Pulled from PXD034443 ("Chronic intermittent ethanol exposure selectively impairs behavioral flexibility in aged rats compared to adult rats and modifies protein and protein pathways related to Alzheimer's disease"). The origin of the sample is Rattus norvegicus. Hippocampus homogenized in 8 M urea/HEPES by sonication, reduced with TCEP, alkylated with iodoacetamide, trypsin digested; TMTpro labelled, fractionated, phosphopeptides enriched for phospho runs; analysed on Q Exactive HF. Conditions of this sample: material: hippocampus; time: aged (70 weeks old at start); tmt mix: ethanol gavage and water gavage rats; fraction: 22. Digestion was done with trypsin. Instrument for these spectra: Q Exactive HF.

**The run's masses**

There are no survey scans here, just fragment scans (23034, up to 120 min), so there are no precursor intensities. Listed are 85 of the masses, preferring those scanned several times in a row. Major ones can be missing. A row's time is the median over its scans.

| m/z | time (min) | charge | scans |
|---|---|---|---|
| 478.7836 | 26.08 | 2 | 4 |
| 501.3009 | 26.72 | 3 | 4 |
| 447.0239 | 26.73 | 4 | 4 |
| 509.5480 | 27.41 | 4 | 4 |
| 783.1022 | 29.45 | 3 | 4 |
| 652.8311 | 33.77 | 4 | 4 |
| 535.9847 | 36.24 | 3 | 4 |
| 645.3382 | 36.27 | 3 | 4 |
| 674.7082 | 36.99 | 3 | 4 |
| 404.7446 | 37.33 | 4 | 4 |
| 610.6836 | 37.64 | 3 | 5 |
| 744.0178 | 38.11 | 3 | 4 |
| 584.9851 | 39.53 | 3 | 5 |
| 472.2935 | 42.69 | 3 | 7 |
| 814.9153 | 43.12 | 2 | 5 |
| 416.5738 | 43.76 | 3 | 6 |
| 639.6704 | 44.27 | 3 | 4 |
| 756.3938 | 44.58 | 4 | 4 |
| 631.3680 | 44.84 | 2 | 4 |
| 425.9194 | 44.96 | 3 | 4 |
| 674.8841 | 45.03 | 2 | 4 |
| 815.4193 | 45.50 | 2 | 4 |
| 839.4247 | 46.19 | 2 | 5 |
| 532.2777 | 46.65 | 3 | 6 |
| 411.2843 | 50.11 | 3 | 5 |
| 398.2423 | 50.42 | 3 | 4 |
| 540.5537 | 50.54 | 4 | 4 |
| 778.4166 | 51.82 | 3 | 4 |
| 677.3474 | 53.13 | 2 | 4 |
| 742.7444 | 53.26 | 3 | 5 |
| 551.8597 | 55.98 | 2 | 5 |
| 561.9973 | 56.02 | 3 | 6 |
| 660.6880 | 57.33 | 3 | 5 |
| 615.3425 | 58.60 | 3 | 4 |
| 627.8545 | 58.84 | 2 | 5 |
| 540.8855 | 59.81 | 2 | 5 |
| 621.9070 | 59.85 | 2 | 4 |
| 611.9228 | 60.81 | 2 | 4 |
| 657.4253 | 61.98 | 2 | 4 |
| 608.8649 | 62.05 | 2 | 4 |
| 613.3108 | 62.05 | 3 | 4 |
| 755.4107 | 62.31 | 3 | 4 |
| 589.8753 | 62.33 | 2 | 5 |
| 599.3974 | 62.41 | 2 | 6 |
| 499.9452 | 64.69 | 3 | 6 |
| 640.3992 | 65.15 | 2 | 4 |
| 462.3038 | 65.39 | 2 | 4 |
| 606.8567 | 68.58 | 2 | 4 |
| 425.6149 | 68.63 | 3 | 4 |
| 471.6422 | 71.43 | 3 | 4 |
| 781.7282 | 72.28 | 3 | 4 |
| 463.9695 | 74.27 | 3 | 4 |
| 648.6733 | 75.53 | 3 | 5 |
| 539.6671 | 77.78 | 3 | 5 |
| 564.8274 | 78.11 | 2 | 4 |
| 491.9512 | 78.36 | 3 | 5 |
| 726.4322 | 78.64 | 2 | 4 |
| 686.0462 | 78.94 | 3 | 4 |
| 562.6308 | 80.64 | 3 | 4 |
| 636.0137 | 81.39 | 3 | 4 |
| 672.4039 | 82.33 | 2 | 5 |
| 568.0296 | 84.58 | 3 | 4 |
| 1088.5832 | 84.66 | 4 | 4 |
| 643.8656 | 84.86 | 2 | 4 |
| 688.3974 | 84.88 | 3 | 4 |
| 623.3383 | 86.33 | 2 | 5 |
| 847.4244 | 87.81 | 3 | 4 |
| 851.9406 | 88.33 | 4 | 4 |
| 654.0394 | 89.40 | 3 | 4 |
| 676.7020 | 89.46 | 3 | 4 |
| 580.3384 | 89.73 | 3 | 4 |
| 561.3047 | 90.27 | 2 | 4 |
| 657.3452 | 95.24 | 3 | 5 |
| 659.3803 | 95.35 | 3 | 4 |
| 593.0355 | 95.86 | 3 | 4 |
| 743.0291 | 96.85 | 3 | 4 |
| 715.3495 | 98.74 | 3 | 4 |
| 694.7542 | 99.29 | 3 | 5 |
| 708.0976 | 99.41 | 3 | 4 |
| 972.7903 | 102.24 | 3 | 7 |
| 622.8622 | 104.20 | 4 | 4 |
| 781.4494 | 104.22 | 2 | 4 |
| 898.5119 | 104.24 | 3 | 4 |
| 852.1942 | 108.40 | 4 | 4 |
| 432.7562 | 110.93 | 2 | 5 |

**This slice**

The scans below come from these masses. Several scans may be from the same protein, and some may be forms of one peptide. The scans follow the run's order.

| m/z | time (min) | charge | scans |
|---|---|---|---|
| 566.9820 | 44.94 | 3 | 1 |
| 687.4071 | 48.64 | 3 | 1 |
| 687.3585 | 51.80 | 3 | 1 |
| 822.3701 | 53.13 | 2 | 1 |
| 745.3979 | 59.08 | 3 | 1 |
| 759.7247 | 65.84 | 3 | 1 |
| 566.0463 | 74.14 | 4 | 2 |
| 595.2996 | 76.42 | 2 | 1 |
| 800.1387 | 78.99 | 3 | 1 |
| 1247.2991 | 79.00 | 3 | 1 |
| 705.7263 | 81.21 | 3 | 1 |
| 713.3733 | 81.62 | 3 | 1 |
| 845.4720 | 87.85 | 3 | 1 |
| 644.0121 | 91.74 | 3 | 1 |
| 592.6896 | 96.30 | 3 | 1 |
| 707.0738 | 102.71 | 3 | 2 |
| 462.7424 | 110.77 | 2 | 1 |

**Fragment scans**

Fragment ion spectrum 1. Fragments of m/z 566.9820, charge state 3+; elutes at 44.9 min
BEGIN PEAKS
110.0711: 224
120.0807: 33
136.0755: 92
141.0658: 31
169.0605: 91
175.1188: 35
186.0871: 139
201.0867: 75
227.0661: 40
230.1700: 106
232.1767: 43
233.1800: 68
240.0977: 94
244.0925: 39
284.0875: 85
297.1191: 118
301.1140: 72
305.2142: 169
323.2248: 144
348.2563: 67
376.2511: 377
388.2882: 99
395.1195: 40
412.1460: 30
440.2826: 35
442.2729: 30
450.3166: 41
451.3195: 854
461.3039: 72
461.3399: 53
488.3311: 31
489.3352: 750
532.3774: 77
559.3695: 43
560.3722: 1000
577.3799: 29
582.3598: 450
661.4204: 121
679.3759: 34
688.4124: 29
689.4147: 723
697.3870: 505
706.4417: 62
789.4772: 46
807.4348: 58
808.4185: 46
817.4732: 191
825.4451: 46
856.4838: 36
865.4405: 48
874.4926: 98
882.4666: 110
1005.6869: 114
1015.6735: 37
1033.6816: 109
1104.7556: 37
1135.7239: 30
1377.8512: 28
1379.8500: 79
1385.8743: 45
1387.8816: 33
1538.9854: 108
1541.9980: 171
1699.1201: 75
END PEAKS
Annotation: 451.3195 -> y1 +K(+304.21) | 582.3598 -> y2 +M | 697.3870 -> y3 +D | 825.4451 -> y4 +Q | 882.4666 -> y5 +G | 376.2511 -> b1 +(+304.21)-A | 489.3352 -> b2 +L | 560.3722 -> b3 +A | 689.4147 -> b4 +E | 817.4732 -> b5 +Q | 874.4926 -> b6 +G | 679.3759 -> y3-H2O | 807.4348 -> y4-H2O | 808.4185 -> y4-NH3 | 865.4405 -> y5-NH3 | 856.4838 -> b6-H2O | 348.2563 -> a1 | 461.3399 -> a2 | 532.3774 -> a3 | 661.4204 -> a4 | 789.4772 -> a5 | 186.0871 -> int. QG | 201.0867 -> int. AE | 244.0925 -> int. QD | 301.1140 -> int. GQD | 305.2142 -> intact tag
Plausible peptides:
* (+304.21)-ALAEQGQDMK(+304.21), probability 99%
Protein: Janus kinase and microtubule interacting protein 3 (Jakmip3, D3ZXX4)

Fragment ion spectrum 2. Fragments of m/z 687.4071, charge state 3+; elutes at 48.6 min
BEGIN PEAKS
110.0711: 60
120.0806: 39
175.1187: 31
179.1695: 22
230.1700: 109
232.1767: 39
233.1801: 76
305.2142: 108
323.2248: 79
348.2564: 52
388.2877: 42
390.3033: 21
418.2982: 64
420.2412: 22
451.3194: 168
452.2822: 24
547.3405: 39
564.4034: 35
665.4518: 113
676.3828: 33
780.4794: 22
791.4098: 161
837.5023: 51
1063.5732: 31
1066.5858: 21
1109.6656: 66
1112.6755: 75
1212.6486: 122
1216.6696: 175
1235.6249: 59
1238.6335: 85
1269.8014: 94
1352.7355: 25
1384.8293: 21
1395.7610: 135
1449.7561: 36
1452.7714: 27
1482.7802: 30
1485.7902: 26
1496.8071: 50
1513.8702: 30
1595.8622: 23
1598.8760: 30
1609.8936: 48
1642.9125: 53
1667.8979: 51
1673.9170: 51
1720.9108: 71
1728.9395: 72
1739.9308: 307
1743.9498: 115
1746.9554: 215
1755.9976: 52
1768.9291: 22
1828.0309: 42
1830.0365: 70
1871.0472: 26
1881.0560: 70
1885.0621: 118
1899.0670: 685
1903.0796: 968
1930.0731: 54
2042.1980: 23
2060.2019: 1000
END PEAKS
Annotation: 451.3194 -> y1 +K(+304.21) | 564.4034 -> y2 +L | 665.4518 -> y3 +T | 780.4794 -> y4 +D | 837.5023 -> y5 +G | 1269.8014 -> y6 +K(+304.21) | 1384.8293 -> y7 +D | 1513.8702 -> y8 +E | 1642.9125 -> y9 +E | 418.2982 -> b1 +(+304.21)-L | 547.3405 -> b2 +E | 676.3828 -> b3 +E | 791.4098 -> b4 +D | 1395.7610 -> b7 +K(+304.21)GD | 1496.8071 -> b8 +T | 1609.8936 -> b9 +L | 390.3033 -> a1 | 2060.2019 -> precursor | 305.2142 -> intact tag
Plausible peptides:
* (+304.21)-LEEDK(+304.21)GDTLK(+304.21), probability 99%
Protein: Polypeptide N-acetylgalactosaminyltransferase (Galnt18, A0A8J8XFR5)

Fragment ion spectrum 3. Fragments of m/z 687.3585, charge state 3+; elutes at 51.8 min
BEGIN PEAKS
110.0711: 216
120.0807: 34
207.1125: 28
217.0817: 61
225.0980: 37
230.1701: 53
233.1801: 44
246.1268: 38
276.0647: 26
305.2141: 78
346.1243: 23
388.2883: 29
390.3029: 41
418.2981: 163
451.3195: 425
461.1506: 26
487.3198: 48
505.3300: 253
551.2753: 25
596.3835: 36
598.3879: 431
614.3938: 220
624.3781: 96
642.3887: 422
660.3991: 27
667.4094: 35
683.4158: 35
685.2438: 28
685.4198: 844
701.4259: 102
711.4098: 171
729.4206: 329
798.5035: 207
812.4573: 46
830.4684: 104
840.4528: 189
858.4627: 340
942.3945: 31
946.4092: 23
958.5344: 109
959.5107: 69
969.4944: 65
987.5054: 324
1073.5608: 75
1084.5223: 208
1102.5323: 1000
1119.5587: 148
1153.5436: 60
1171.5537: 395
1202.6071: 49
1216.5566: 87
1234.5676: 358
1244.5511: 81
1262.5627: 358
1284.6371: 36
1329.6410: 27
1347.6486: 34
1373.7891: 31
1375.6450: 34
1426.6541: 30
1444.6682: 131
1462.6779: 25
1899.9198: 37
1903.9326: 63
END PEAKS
Annotation: 451.3195 -> y1 +K(+304.21) | 598.3879 -> y2 +F | 685.4198 -> y3 +S | 798.5035 -> y4 +L | 958.5344 -> y5 +C(+57.02) | 1073.5608 -> y6 +D | 1202.6071 -> y7 +E | 418.2981 -> b1 +(+304.21)-I | 505.3300 -> b2 +S | 642.3887 -> b3 +H | 729.4206 -> b4 +S | 858.4627 -> b5 +E | 987.5054 -> b6 +E | 1102.5323 -> b7 +D | 1262.5627 -> b8 +C(+57.02) | 1375.6450 -> b9 +L | 1462.6779 -> b10 +S | 667.4094 -> y3-H2O | 487.3198 -> b2-H2O | 624.3781 -> b3-H2O | 711.4098 -> b4-H2O | 840.4528 -> b5-H2O | 969.4944 -> b6-H2O | 1084.5223 -> b7-H2O | 1244.5511 -> b8-H2O | 1444.6682 -> b10-H2O | 390.3029 -> a1 | 614.3938 -> a3 | 701.4259 -> a4 | 830.4684 -> a5 | 959.5107 -> a6 | 1234.5676 -> a8 | 1347.6486 -> a9 | 217.0817 -> int. SE | 225.0980 -> int. SH | 276.0647 -> int. DC(+57.02) | 346.1243 -> int. SEE | 461.1506 -> int. SEED | 110.0711 -> immonium H | 120.0807 -> immonium F | 305.2141 -> intact tag
Plausible peptides:
* (+304.21)-ISHSEEDC(+57.02)LSFK(+304.21), probability 99%
Protein: Complement C3 (C3, P01026)

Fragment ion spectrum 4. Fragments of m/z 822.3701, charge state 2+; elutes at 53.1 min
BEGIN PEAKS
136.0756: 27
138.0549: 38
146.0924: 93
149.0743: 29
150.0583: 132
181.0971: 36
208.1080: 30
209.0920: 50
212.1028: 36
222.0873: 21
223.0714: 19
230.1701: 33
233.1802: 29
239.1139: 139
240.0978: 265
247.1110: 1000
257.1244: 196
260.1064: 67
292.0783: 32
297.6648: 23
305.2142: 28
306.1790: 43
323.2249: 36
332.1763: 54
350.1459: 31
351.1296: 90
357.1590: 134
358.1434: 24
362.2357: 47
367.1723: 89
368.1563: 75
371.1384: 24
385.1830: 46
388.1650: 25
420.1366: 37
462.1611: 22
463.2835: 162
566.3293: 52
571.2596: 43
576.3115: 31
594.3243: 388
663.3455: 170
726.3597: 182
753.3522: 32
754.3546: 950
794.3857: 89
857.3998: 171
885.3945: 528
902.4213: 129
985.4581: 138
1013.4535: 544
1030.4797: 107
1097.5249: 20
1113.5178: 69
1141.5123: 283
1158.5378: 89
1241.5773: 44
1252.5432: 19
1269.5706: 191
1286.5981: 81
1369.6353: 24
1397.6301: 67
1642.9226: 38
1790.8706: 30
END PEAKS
Annotation: 150.0583 -> y1 +M | 247.1110 -> y2 +P | 362.2357 -> b1 +(+304.21)-G | 463.2835 -> b2 +T | 594.3243 -> b3 +M | 754.3546 -> b4 +C(+57.02) | 885.3945 -> b5 +M | 1013.4535 -> b6 +Q | 1141.5123 -> b7 +Q | 1269.5706 -> b8 +Q | 1397.6301 -> b9 +Q | 357.1590 -> y3-H2O | 358.1434 -> y3-NH3 | 576.3115 -> b3-H2O | 1252.5432 -> b8-NH3 | 566.3293 -> a3 | 726.3597 -> a4 | 857.3998 -> a5 | 985.4581 -> a6 | 1113.5178 -> a7 | 1241.5773 -> a8 | 1369.6353 -> a9 | 257.1244 -> int. QQ | 260.1064 -> int. MQ | 292.0783 -> int. MC(+57.02) | 385.1830 -> int. QQQ | 388.1650 -> int. MQQ | 420.1366 -> int. C(+57.02)MQ | 305.2142 -> intact tag
Plausible peptides:
* (+304.21)-GTMC(+57.02)MQQQQPM, probability 99%
Protein: Mitochondrial import receptor subunit TOM70 (Tomm70, Q75Q39)

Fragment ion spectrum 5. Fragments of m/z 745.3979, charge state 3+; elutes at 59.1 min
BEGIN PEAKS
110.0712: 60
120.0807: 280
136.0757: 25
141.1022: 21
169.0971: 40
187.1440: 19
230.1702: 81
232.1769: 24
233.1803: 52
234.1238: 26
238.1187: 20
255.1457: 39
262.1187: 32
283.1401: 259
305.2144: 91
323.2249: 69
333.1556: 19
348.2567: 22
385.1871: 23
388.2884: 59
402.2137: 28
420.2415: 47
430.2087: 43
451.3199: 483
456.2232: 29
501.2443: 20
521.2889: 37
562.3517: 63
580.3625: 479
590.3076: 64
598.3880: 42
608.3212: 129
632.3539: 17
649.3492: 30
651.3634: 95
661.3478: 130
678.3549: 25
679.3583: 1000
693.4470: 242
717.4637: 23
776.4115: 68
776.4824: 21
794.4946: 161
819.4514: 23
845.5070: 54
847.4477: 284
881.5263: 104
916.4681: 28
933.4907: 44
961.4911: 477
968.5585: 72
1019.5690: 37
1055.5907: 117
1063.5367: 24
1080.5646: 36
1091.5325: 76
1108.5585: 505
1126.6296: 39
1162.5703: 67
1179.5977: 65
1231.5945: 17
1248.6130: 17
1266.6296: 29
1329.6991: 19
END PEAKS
Annotation: 451.3199 -> y1 +K(+304.21) | 580.3625 -> y2 +E | 693.4470 -> y3 +L | 794.4946 -> y4 +T | 881.5263 -> y5 +S | 968.5585 -> y6 +S | 1055.5907 -> y7 +S | 1126.6296 -> y8 +A | 420.2415 -> b1 +(+304.21)-D | 521.2889 -> b2 +T | 608.3212 -> b3 +S | 679.3583 -> b4 +A | 776.4115 -> b5 +P | 847.4477 -> b6 +A | 961.4911 -> b7 +N | 1108.5585 -> b8 +F | 1179.5977 -> b9 +A | 1266.6296 -> b10 +S | 562.3517 -> y2-H2O | 776.4824 -> y4-H2O | 590.3076 -> b3-H2O | 661.3478 -> b4-H2O | 1091.5325 -> b8-NH3 | 1162.5703 -> b9-NH3 | 1248.6130 -> b10-H2O | 651.3634 -> a4 | 819.4514 -> a6 | 933.4907 -> a7 | 1080.5646 -> a8 | 141.1022 -> int. AP-CO | 169.0971 -> int. AP | 234.1238 -> int. NF-CO | 262.1187 -> int. NF | 283.1401 -> int. PAN | 333.1556 -> int. ANF | 430.2087 -> int. PANF | 501.2443 -> int. PANFA | 120.0807 -> immonium F | 305.2144 -> intact tag
Plausible peptides:
* (+304.21)-DTSAPANFASSSTLEK(+304.21), probability 99%
Protein: PRKC apoptosis WT1 regulator protein (Pawr, Q62627)

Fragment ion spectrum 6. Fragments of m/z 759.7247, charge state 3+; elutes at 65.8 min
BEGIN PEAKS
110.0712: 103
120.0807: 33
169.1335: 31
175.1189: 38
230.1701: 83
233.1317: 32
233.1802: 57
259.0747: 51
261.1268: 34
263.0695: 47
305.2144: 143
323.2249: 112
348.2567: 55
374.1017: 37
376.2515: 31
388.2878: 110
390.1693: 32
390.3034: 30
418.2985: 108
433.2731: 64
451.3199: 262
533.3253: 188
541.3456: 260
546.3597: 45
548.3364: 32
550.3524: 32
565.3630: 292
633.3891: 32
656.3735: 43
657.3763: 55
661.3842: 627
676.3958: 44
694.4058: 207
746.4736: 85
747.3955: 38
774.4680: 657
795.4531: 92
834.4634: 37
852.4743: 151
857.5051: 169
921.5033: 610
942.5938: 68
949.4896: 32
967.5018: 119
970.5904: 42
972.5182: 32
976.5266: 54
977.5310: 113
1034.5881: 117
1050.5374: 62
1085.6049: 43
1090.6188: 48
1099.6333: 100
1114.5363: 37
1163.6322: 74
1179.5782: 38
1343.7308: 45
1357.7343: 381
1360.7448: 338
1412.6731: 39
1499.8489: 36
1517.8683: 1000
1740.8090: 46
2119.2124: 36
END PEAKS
Annotation: 451.3199 -> y1 +K(+304.21) | 565.3630 -> y2 +N | 694.4058 -> y3 +E | 795.4531 -> y4 +T | 852.4743 -> y5 +G | 967.5018 -> y6 +D | 1114.5363 -> y7 +M(+15.99) | 418.2985 -> b1 +(+304.21)-I | 533.3253 -> b2 +D | 661.3842 -> b3 +Q | 774.4680 -> b4 +L | 921.5033 -> b5 +M(+15.99) | 1034.5881 -> b6 +I | 1163.6322 -> b7 +E | 548.3364 -> y2-NH3 | 676.3958 -> y3-H2O | 834.4634 -> y5-H2O | 949.4896 -> y6-H2O | 1050.5374 -> y7-CH4SO | 1179.5782 -> y8-CH4SO | 857.5051 -> b5-CH4SO | 970.5904 -> b6-CH4SO | 1099.6333 -> b7-CH4SO | 390.3034 -> a1 | 633.3891 -> a3 | 746.4736 -> a4 | 233.1317 -> int. LM(+15.99)-CO | 261.1268 -> int. LM(+15.99) | 263.0695 -> int. M(+15.99)D | 390.1693 -> int. M(+15.99)IE | 305.2144 -> intact tag
Plausible peptides:
* (+304.21)-IDQLM(+15.99)IEM(+15.99)DGTENK(+304.21), probability 99%
Protein: Alpha-enolase (Eno1, P04764)

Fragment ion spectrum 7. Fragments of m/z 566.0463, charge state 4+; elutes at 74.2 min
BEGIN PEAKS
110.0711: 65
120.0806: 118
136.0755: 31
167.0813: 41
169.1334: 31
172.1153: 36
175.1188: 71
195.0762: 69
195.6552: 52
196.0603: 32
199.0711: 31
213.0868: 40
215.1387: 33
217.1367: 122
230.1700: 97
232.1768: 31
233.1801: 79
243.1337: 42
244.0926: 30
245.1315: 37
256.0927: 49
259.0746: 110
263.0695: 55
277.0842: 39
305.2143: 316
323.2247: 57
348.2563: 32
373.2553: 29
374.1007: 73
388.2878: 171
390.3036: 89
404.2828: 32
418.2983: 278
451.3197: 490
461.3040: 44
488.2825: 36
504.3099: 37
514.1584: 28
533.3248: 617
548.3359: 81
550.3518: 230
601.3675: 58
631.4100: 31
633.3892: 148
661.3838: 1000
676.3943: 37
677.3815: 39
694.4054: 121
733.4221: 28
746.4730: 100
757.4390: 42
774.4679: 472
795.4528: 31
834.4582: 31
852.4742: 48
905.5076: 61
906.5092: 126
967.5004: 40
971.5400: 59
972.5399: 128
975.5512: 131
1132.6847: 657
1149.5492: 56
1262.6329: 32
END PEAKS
Relative to scan 6, the neutral mass is about 16.00 Da lighter. Recurring here: that scan's b2, b3, b4, y1, y3, y4, y5 and y6. Moved by the same mass: that scan's b5 to 905.5076.
Annotation: 451.3197 -> y1 +K(+304.21) | 694.4054 -> y3 +EN | 795.4528 -> y4 +T | 852.4742 -> y5 +G | 967.5004 -> y6 +D | 418.2983 -> b1 +(+304.21)-I | 533.3248 -> b2 +D | 661.3838 -> b3 +Q | 774.4679 -> b4 +L | 905.5076 -> b5 +M | 548.3359 -> y2-NH3 | 676.3943 -> y3-H2O | 677.3815 -> y3-NH3 | 834.4582 -> y5-H2O | 757.4390 -> b4-NH3 | 390.3036 -> a1 | 633.3892 -> a3 | 746.4730 -> a4 | 215.1387 -> int. IE-CO | 217.1367 -> int. LM-CO | 243.1337 -> int. IE | 244.0926 -> int. DQ | 245.1315 -> int. LM | 259.0746 -> int. EM(+15.99)-H2O | 263.0695 -> int. M(+15.99)D | 277.0842 -> int. EM(+15.99) | 305.2143 -> intact tag
Plausible peptides:
* (+304.21)-IDQLMIEM(+15.99)DGTENK(+304.21), probability 95%
Protein: Alpha-enolase (Eno1, P04764)

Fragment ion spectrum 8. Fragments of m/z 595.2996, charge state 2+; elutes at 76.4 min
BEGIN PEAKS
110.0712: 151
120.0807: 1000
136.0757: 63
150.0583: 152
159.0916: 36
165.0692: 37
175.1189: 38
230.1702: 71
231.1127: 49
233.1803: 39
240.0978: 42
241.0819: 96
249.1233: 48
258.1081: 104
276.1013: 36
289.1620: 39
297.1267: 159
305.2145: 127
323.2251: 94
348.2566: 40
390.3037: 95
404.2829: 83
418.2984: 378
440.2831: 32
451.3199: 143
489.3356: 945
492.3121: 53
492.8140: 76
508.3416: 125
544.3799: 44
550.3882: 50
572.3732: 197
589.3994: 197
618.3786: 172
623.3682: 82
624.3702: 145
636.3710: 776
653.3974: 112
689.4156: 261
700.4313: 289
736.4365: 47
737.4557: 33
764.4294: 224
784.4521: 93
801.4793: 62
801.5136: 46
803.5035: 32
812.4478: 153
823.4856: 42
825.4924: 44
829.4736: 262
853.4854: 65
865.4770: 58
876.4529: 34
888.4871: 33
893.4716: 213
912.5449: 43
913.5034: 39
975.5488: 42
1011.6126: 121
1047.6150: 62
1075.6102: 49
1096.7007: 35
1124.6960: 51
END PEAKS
Annotation: 150.0583 -> y1 +M | 297.1267 -> y2 +F | 418.2984 -> b1 +(+304.21)-L | 489.3356 -> b2 +A | 636.3710 -> b3 +M(+15.99) | 764.4294 -> b4 +Q | 893.4716 -> b5 +E | 572.3732 -> b3-CH4SO | 700.4313 -> b4-CH4SO | 829.4736 -> b5-CH4SO | 876.4529 -> b5-NH3 | 390.3037 -> a1 | 736.4365 -> a4 | 865.4770 -> a5 | 240.0978 -> int. QE-H2O | 258.1081 -> int. QE | 276.1013 -> int. M(+15.99)Q | 120.0807 -> immonium F | 305.2145 -> intact tag
Plausible peptides:
* (+304.21)-LAM(+15.99)QEFM, probability 99%
Protein: Alpha-enolase (Eno1, P04764) (or a close relative)

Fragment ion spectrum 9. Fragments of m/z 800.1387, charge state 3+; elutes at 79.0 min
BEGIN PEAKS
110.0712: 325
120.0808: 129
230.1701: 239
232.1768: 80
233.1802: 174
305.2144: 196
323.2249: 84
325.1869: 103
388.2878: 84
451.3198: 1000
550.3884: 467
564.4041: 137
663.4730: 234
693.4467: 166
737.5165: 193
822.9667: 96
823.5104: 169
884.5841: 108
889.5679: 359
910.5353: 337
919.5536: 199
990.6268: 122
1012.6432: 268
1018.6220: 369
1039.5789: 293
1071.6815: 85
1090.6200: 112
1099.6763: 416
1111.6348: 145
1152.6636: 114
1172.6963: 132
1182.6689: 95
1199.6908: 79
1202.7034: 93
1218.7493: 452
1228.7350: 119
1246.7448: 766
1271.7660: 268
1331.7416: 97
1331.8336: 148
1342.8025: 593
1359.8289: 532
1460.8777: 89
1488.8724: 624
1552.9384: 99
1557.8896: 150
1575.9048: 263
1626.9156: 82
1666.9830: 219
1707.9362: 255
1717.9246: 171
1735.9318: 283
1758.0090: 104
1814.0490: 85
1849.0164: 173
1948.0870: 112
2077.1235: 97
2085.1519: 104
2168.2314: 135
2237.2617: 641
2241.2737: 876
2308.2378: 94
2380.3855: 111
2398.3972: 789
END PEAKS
Annotation: 451.3198 -> y1 +K(+304.21) | 550.3884 -> y2 +V | 663.4730 -> y3 +L | 823.5104 -> y4 +C(+57.02) | 910.5353 -> y5 +S | 1039.5789 -> y6 +E | 1152.6636 -> y7 +I | 737.5165 -> b1 +(+304.21)-K(+304.21) | 884.5841 -> b2 +F | 1012.6432 -> b3 +Q | 1099.6763 -> b4 +S | 1246.7448 -> b5 +F | 1359.8289 -> b6 +I | 1488.8724 -> b7 +E | 1575.9048 -> b8 +S | 1735.9318 -> b9 +C(+57.02) | 1849.0164 -> b10 +L | 1948.0870 -> b11 +V | 1228.7350 -> b5-H2O | 1342.8025 -> b6-NH3 | 1557.8896 -> b8-H2O | 1717.9246 -> b9-H2O | 1071.6815 -> a4 | 1218.7493 -> a5 | 1331.8336 -> a6 | 1460.8777 -> a7 | 1707.9362 -> a9 | 2398.3972 -> precursor | 120.0808 -> immonium F | 305.2144 -> intact tag
Plausible peptides:
* (+304.21)-K(+304.21)FQSFIESC(+57.02)LVK(+304.21), probability 99%
Protein: non-specific serine/threonine protein kinase (Tnik, A0A0G2K490)

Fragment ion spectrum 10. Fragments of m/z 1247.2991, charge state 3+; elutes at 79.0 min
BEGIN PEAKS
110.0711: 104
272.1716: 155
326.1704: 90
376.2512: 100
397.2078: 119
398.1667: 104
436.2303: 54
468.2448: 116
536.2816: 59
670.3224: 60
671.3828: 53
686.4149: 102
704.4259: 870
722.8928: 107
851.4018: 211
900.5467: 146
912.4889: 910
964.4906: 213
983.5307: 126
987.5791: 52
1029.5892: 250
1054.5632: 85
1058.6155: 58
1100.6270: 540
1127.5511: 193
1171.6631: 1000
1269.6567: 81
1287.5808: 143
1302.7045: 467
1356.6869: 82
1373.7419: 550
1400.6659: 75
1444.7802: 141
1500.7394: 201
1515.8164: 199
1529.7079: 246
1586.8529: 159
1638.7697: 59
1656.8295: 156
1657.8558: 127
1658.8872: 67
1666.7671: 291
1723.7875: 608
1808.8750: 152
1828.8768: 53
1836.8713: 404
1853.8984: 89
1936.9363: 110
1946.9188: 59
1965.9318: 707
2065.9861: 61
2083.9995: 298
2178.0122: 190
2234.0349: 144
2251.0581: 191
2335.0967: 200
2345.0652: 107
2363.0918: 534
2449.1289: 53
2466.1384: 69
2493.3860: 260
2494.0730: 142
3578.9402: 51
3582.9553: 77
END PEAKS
Annotation: 272.1716 -> y2 +PR | 671.3828 -> y7 | 912.4889 -> y10 +PGS | 983.5307 -> y11 +A | 1054.5632 -> y12 +A | 1269.6567 -> y15 +GGT | 1356.6869 -> y16 +S | 1500.7394 -> y18 +GS | 1656.8295 -> y20 +GV | 704.4259 -> b4 | 900.5467 -> b6 +PV | 1029.5892 -> b7 +E | 1100.6270 -> b8 +A | 1171.6631 -> b9 +A | 1302.7045 -> b10 +M | 1373.7419 -> b11 +A | 1444.7802 -> b12 +A | 722.8928 -> b12 2+ | 1515.8164 -> b13 +A | 1586.8529 -> b14 +A | 2065.9861 -> y25-NH3 | 686.4149 -> b4-H2O | 326.1704 -> int. PVE | 397.2078 -> int. PVEA | 468.2448 -> int. PVEAA
Plausible peptides:
* (+42.01)-AASK(+304.21)PVEAAMAAAAAPASGNGVGSSGGTAAPGSGAGTLPR, probability 90%
Protein: Mitochondrial import receptor subunit TOM70 (Tomm70, Q75Q39)

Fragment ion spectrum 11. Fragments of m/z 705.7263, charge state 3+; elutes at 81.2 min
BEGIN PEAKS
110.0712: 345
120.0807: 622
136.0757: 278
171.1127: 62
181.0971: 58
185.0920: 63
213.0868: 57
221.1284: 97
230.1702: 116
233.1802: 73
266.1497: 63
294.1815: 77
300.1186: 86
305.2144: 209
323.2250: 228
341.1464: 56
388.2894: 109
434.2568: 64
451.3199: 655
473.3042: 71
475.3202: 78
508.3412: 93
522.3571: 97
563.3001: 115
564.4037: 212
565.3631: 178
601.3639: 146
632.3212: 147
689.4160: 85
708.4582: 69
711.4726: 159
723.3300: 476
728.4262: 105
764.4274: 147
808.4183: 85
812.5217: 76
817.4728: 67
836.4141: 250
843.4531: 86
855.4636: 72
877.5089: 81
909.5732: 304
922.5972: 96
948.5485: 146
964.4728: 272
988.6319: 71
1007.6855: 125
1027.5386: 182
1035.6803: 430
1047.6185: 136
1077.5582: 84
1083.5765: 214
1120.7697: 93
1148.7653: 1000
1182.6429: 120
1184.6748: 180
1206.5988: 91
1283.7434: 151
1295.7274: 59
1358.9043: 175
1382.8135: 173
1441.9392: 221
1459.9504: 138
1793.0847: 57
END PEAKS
Annotation: 451.3199 -> y1 +K(+304.21) | 564.4037 -> y2 +I | 711.4726 -> y3 +F | 812.5217 -> y4 +T | 909.5732 -> y5 +P | 434.2568 -> b1 +(+304.21)-E | 563.3001 -> b2 +E | 723.3300 -> b3 +C(+57.02) | 836.4141 -> b4 +I | 964.4728 -> b5 +Q | 1077.5582 -> b6 +L | 1206.5988 -> b7 +E | 808.4183 -> a4 | 120.0807 -> immonium F | 305.2144 -> intact tag
Plausible peptides:
* (+304.21)-EEC(+57.02)IQLEPTFIK(+304.21), probability 99%
Protein: Stress-induced-phosphoprotein 1 (Stip1, O35814)

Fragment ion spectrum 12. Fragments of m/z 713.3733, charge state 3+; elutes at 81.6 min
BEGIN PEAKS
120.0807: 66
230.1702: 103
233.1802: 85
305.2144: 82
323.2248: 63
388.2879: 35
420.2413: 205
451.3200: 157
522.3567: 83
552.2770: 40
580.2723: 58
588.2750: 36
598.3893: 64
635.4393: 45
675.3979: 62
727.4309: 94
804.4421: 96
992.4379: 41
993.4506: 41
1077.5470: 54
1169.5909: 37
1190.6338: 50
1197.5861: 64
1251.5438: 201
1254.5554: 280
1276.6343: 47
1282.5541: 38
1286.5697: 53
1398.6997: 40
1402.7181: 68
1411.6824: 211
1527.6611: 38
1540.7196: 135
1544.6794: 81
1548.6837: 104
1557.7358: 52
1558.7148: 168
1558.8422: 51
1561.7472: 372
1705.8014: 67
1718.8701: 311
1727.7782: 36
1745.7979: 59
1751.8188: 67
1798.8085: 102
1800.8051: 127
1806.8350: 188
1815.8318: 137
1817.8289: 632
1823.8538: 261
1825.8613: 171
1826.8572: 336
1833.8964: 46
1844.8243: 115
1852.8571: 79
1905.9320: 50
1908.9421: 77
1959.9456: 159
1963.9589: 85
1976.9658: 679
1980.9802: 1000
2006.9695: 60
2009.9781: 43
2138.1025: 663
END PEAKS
Annotation: 451.3200 -> y1 +K(+304.21) | 598.3893 -> y2 +F | 727.4309 -> y3 +E | 1077.5470 -> y6 +NVD(+21.98) | 1190.6338 -> y7 +L | 1558.8422 -> y11 | 1718.8701 -> y12 +C(+57.02) | 420.2413 -> b1 +(+304.21)-D | 580.2723 -> b2 +C(+57.02) | 1411.6824 -> b10 | 1540.7196 -> b11 +E | 552.2770 -> a2 | 2138.1025 -> precursor | 120.0807 -> immonium F | 305.2144 -> intact tag
Plausible peptides:
* (+304.21)-DC(+57.02)PTGILNVDEFK(+304.21) + a sodium ion in place of a proton (+21.982 Da) (site open), probability 90%
Protein: Neuron-specific calcium-binding protein hippocalcin (Hpca, P84076)

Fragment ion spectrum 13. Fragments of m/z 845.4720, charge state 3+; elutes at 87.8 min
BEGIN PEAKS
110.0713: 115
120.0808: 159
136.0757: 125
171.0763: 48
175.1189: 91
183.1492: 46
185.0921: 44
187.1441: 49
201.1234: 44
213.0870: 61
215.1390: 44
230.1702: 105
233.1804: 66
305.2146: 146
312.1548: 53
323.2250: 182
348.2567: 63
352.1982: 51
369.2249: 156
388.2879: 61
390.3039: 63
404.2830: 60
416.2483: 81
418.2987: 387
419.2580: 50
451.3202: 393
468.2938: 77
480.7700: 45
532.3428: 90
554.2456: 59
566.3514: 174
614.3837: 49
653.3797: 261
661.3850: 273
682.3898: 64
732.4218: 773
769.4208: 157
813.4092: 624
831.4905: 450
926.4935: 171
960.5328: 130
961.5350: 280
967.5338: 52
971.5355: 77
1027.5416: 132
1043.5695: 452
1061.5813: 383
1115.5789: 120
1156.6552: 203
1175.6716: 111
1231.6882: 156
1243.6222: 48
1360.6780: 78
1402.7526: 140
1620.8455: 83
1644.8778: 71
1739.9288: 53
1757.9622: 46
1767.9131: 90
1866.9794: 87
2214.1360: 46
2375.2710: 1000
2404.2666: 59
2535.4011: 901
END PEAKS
Annotation: 451.3202 -> y1 +K(+304.21) | 614.3837 -> y2 +Y | 404.2830 -> b1 +(+304.21)-V | 532.3428 -> b2 +Q | 1402.7526 -> b9 | 1644.8778 -> b11 +LE | 1757.9622 -> b12 +L | 136.0757 -> immonium Y | 305.2146 -> intact tag
Plausible peptides:
* (+304.21)-VQLEELRDDLELYYK(+304.21), probability 90%
Protein: Conserved oligomeric Golgi complex subunit 2 (Cog2, A6KJ08)
Likely co-fragmented peptide: (+304.21)-NLEAVETLGSTSTIC(+57.02)SDK(+304.21) (3+, m/z 845.12): 566.3514 -> y2 | 653.3797 -> y3 | 661.3850 -> b3 | 732.4218 -> b4 | 813.4092 -> y4 | 831.4905 -> b5 | 926.4935 -> y5 | 960.5328 -> b6 | 1027.5416 -> y6 | 1061.5813 -> b7 | 1231.6882 -> b9

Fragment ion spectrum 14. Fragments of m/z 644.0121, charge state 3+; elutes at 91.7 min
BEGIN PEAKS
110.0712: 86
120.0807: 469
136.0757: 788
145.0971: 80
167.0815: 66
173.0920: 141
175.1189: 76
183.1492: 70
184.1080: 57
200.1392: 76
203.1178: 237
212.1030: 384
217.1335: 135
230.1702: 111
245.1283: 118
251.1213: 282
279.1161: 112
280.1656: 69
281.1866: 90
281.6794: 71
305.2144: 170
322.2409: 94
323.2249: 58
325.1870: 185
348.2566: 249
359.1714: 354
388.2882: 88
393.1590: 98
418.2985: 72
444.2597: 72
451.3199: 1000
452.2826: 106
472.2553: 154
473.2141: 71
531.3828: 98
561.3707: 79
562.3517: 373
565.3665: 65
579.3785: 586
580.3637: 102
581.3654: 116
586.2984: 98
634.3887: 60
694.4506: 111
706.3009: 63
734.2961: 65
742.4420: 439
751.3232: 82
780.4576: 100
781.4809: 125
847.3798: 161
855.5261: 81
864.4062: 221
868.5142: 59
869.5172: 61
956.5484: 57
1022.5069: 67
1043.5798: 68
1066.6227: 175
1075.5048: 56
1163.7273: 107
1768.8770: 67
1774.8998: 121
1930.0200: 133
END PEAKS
Annotation: 451.3199 -> y1 +K(+304.21) | 579.3785 -> y2 +Q | 742.4420 -> y3 +Y | 855.5261 -> y4 +L | 1066.6227 -> y6 +PN | 279.1161 -> b2 +FM | 393.1590 -> b3 +N | 751.3232 -> b6 +PFN | 864.4062 -> b7 +L | 1075.5048 -> b9 +PN | 561.3707 -> y2-H2O | 562.3517 -> y2-NH3 | 281.6794 -> y2-NH3 2+ | 734.2961 -> b6-NH3 | 847.3798 -> b7-NH3 | 251.1213 -> a2 | 1930.0200 -> precursor | 184.1080 -> int. NP-CO | 212.1030 -> int. NP | 217.1335 -> int. PF-CO | 245.1283 -> int. PF | 325.1870 -> int. NLP | 359.1714 -> int. NPF | 472.2553 -> int. PFNL | 473.2141 -> int. NPFN | 120.0807 -> immonium F | 136.0757 -> immonium Y | 305.2144 -> intact tag
Plausible peptides:
* FMNPFNLPNLYQK(+304.21), probability 99%
Protein: Stress-induced-phosphoprotein 1 (Stip1, O35814)

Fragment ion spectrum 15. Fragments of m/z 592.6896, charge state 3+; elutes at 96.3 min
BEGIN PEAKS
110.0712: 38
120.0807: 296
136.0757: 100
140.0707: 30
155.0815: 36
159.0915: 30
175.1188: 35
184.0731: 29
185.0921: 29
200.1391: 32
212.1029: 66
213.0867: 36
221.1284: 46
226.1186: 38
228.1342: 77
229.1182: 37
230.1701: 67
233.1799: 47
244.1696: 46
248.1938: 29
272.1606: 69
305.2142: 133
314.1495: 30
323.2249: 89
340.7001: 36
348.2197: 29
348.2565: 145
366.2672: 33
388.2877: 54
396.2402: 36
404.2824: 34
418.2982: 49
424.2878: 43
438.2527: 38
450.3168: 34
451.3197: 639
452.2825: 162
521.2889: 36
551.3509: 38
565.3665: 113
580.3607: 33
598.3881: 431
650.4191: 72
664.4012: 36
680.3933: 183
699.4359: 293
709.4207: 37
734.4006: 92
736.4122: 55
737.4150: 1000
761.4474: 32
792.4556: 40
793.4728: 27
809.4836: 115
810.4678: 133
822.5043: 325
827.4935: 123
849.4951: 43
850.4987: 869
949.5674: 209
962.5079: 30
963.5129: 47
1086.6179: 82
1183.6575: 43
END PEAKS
Annotation: 451.3197 -> y1 +K(+304.21) | 598.3881 -> y2 +F | 699.4359 -> y3 +T | 827.4935 -> y4 +Q | 452.2825 -> b1 +(+304.21)-F | 565.3665 -> b2 +L | 680.3933 -> b3 +D | 737.4150 -> b4 +G | 850.4987 -> b5 +L | 949.5674 -> b6 +V | 809.4836 -> y4-H2O | 810.4678 -> y4-NH3 | 424.2878 -> a1 | 709.4207 -> a4 | 822.5043 -> a5 | 200.1391 -> int. VQ-CO | 228.1342 -> int. VQ | 229.1182 -> int. LD | 120.0807 -> immonium F | 305.2142 -> intact tag
Plausible peptides:
* (+304.21)-FLDGLVQTFK(+304.21), probability 99%
Protein: protein-tyrosine-phosphatase (Ptpn3, A0ABK0L0K4)

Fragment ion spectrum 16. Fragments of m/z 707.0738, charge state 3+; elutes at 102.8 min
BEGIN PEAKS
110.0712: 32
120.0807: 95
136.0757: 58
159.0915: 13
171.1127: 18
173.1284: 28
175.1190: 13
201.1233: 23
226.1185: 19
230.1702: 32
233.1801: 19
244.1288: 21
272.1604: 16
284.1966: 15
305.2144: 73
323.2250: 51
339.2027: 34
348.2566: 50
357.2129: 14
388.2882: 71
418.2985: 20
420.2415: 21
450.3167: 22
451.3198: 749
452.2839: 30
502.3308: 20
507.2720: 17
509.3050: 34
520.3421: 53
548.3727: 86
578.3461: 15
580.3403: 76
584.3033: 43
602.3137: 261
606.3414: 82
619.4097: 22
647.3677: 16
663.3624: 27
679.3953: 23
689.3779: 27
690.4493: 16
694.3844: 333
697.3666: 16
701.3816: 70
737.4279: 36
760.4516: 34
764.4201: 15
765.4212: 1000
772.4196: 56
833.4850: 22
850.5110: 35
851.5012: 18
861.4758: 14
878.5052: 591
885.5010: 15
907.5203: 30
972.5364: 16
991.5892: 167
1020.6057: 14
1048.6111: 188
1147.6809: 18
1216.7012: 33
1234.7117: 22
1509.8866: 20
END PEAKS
Annotation: 451.3198 -> y1 +K(+304.21) | 602.3137 -> y2 +C(+47.98) | 701.3816 -> y3 +V | 772.4196 -> y4 +A | 885.5010 -> y5 +L | 972.5364 -> y6 +S | 452.2839 -> b1 +(+304.21)-F | 509.3050 -> b2 +G | 580.3403 -> b3 +A | 694.3844 -> b4 +N | 765.4212 -> b5 +A | 878.5052 -> b6 +I | 991.5892 -> b7 +L | 1048.6111 -> b8 +G | 1147.6809 -> b9 +V | 1234.7117 -> b10 +S | 584.3033 -> y2-H2O | 861.4758 -> b6-NH3 | 1216.7012 -> b10-H2O | 737.4279 -> a5 | 850.5110 -> a6 | 171.1127 -> int. LG | 173.1284 -> int. SL-CO | 201.1233 -> int. SL | 226.1185 -> int. GVS-H2O | 244.1288 -> int. GVS | 272.1604 -> int. SLA | 284.1966 -> int. ILG | 357.2129 -> int. LGVS | 120.0807 -> immonium F | 305.2144 -> intact tag
Plausible peptides:
* (+304.21)-FGANAILGVSLAVC(+47.98)K(+304.21), probability 90%
Protein: Alpha-enolase (Eno1, P04764) (or a close relative)

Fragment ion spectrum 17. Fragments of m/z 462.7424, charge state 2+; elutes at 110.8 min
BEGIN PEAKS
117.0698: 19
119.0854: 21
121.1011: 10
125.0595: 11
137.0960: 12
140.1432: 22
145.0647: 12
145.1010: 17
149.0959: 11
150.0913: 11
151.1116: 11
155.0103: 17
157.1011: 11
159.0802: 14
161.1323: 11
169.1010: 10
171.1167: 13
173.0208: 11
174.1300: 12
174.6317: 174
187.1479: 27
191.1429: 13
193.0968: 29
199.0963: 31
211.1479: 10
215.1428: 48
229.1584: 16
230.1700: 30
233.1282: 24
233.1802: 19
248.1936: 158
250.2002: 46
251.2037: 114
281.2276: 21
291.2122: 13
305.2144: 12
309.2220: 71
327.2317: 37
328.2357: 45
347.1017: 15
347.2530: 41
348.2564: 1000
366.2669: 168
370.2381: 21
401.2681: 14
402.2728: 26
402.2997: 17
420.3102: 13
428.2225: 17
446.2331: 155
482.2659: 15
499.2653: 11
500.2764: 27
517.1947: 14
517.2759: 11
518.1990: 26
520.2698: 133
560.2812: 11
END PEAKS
Annotation: none
Plausible peptides: none found

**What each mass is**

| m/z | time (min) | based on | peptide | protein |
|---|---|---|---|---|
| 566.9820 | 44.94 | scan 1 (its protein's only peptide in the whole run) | (+304.21)-ALAEQGQDMK(+304.21) | Jakmip3 (rests on one peptide) |
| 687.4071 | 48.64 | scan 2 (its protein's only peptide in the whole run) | (+304.21)-LEEDK(+304.21)GDTLK(+304.21) | Galnt18 (rests on one peptide) |
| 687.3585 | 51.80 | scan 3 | (+304.21)-ISHSEEDC(+57.02)LSFK(+304.21) | C3 |
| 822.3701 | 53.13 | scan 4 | (+304.21)-GTMC(+57.02)MQQQQPM | Tomm70 |
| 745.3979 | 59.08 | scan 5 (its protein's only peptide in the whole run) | (+304.21)-DTSAPANFASSSTLEK(+304.21) | Pawr (rests on one peptide) |
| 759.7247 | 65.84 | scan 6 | (+304.21)-IDQLM(+15.99)IEM(+15.99)DGTENK(+304.21) | Eno1 |
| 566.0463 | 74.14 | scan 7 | (+304.21)-IDQLMIEM(+15.99)DGTENK(+304.21) | Eno1 |
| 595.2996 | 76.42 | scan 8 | (+304.21)-LAM(+15.99)QEFM | Eno1 (or a close relative) |
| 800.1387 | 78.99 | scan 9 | (+304.21)-K(+304.21)FQSFIESC(+57.02)LVK(+304.21) | Tnik |
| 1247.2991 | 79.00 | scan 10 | (+42.01)-AASK(+304.21)PVEAAMAAAAAPASGNGVGSSGGTAAPGSGAGTLPR | Tomm70 |
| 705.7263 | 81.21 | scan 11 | (+304.21)-EEC(+57.02)IQLEPTFIK(+304.21) | Stip1 |
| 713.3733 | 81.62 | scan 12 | (+304.21)-DC(+57.02)PTGILNVDEFK(+304.21) and a sodium ion in place of a proton (+21.982 Da), position not fixed by the fragments | Hpca |
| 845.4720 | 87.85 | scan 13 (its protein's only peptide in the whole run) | (+304.21)-VQLEELRDDLELYYK(+304.21) | Cog2 (rests on one peptide) |
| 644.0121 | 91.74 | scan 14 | FMNPFNLPNLYQK(+304.21) | Stip1 |
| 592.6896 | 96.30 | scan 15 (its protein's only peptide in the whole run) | (+304.21)-FLDGLVQTFK(+304.21) | Ptpn3 (rests on one peptide) |
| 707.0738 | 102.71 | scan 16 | (+304.21)-FGANAILGVSLAVC(+47.98)K(+304.21) | Eno1 (or a close relative) |
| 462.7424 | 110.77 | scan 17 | unknown | - |

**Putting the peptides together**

- Scans 4 and 10: 2 peptides of Mitochondrial import receptor subunit TOM70 (Tomm70, Q75Q39). These scans cover residues 2-41 and 376-386 of its 610 residues.
- Scans 6, 7, 8 and 16: 3 peptides of Alpha-enolase (Eno1, P04764). These scans cover residues 90-103, 106-120 and 163-169 of its 434 residues. 2 of the peptides could also come from a close relative.
- Scans 11 and 14: 2 peptides of Stress-induced-phosphoprotein 1 (Stip1, O35814). These scans cover residues 124-136 and 418-429 of its 543 residues.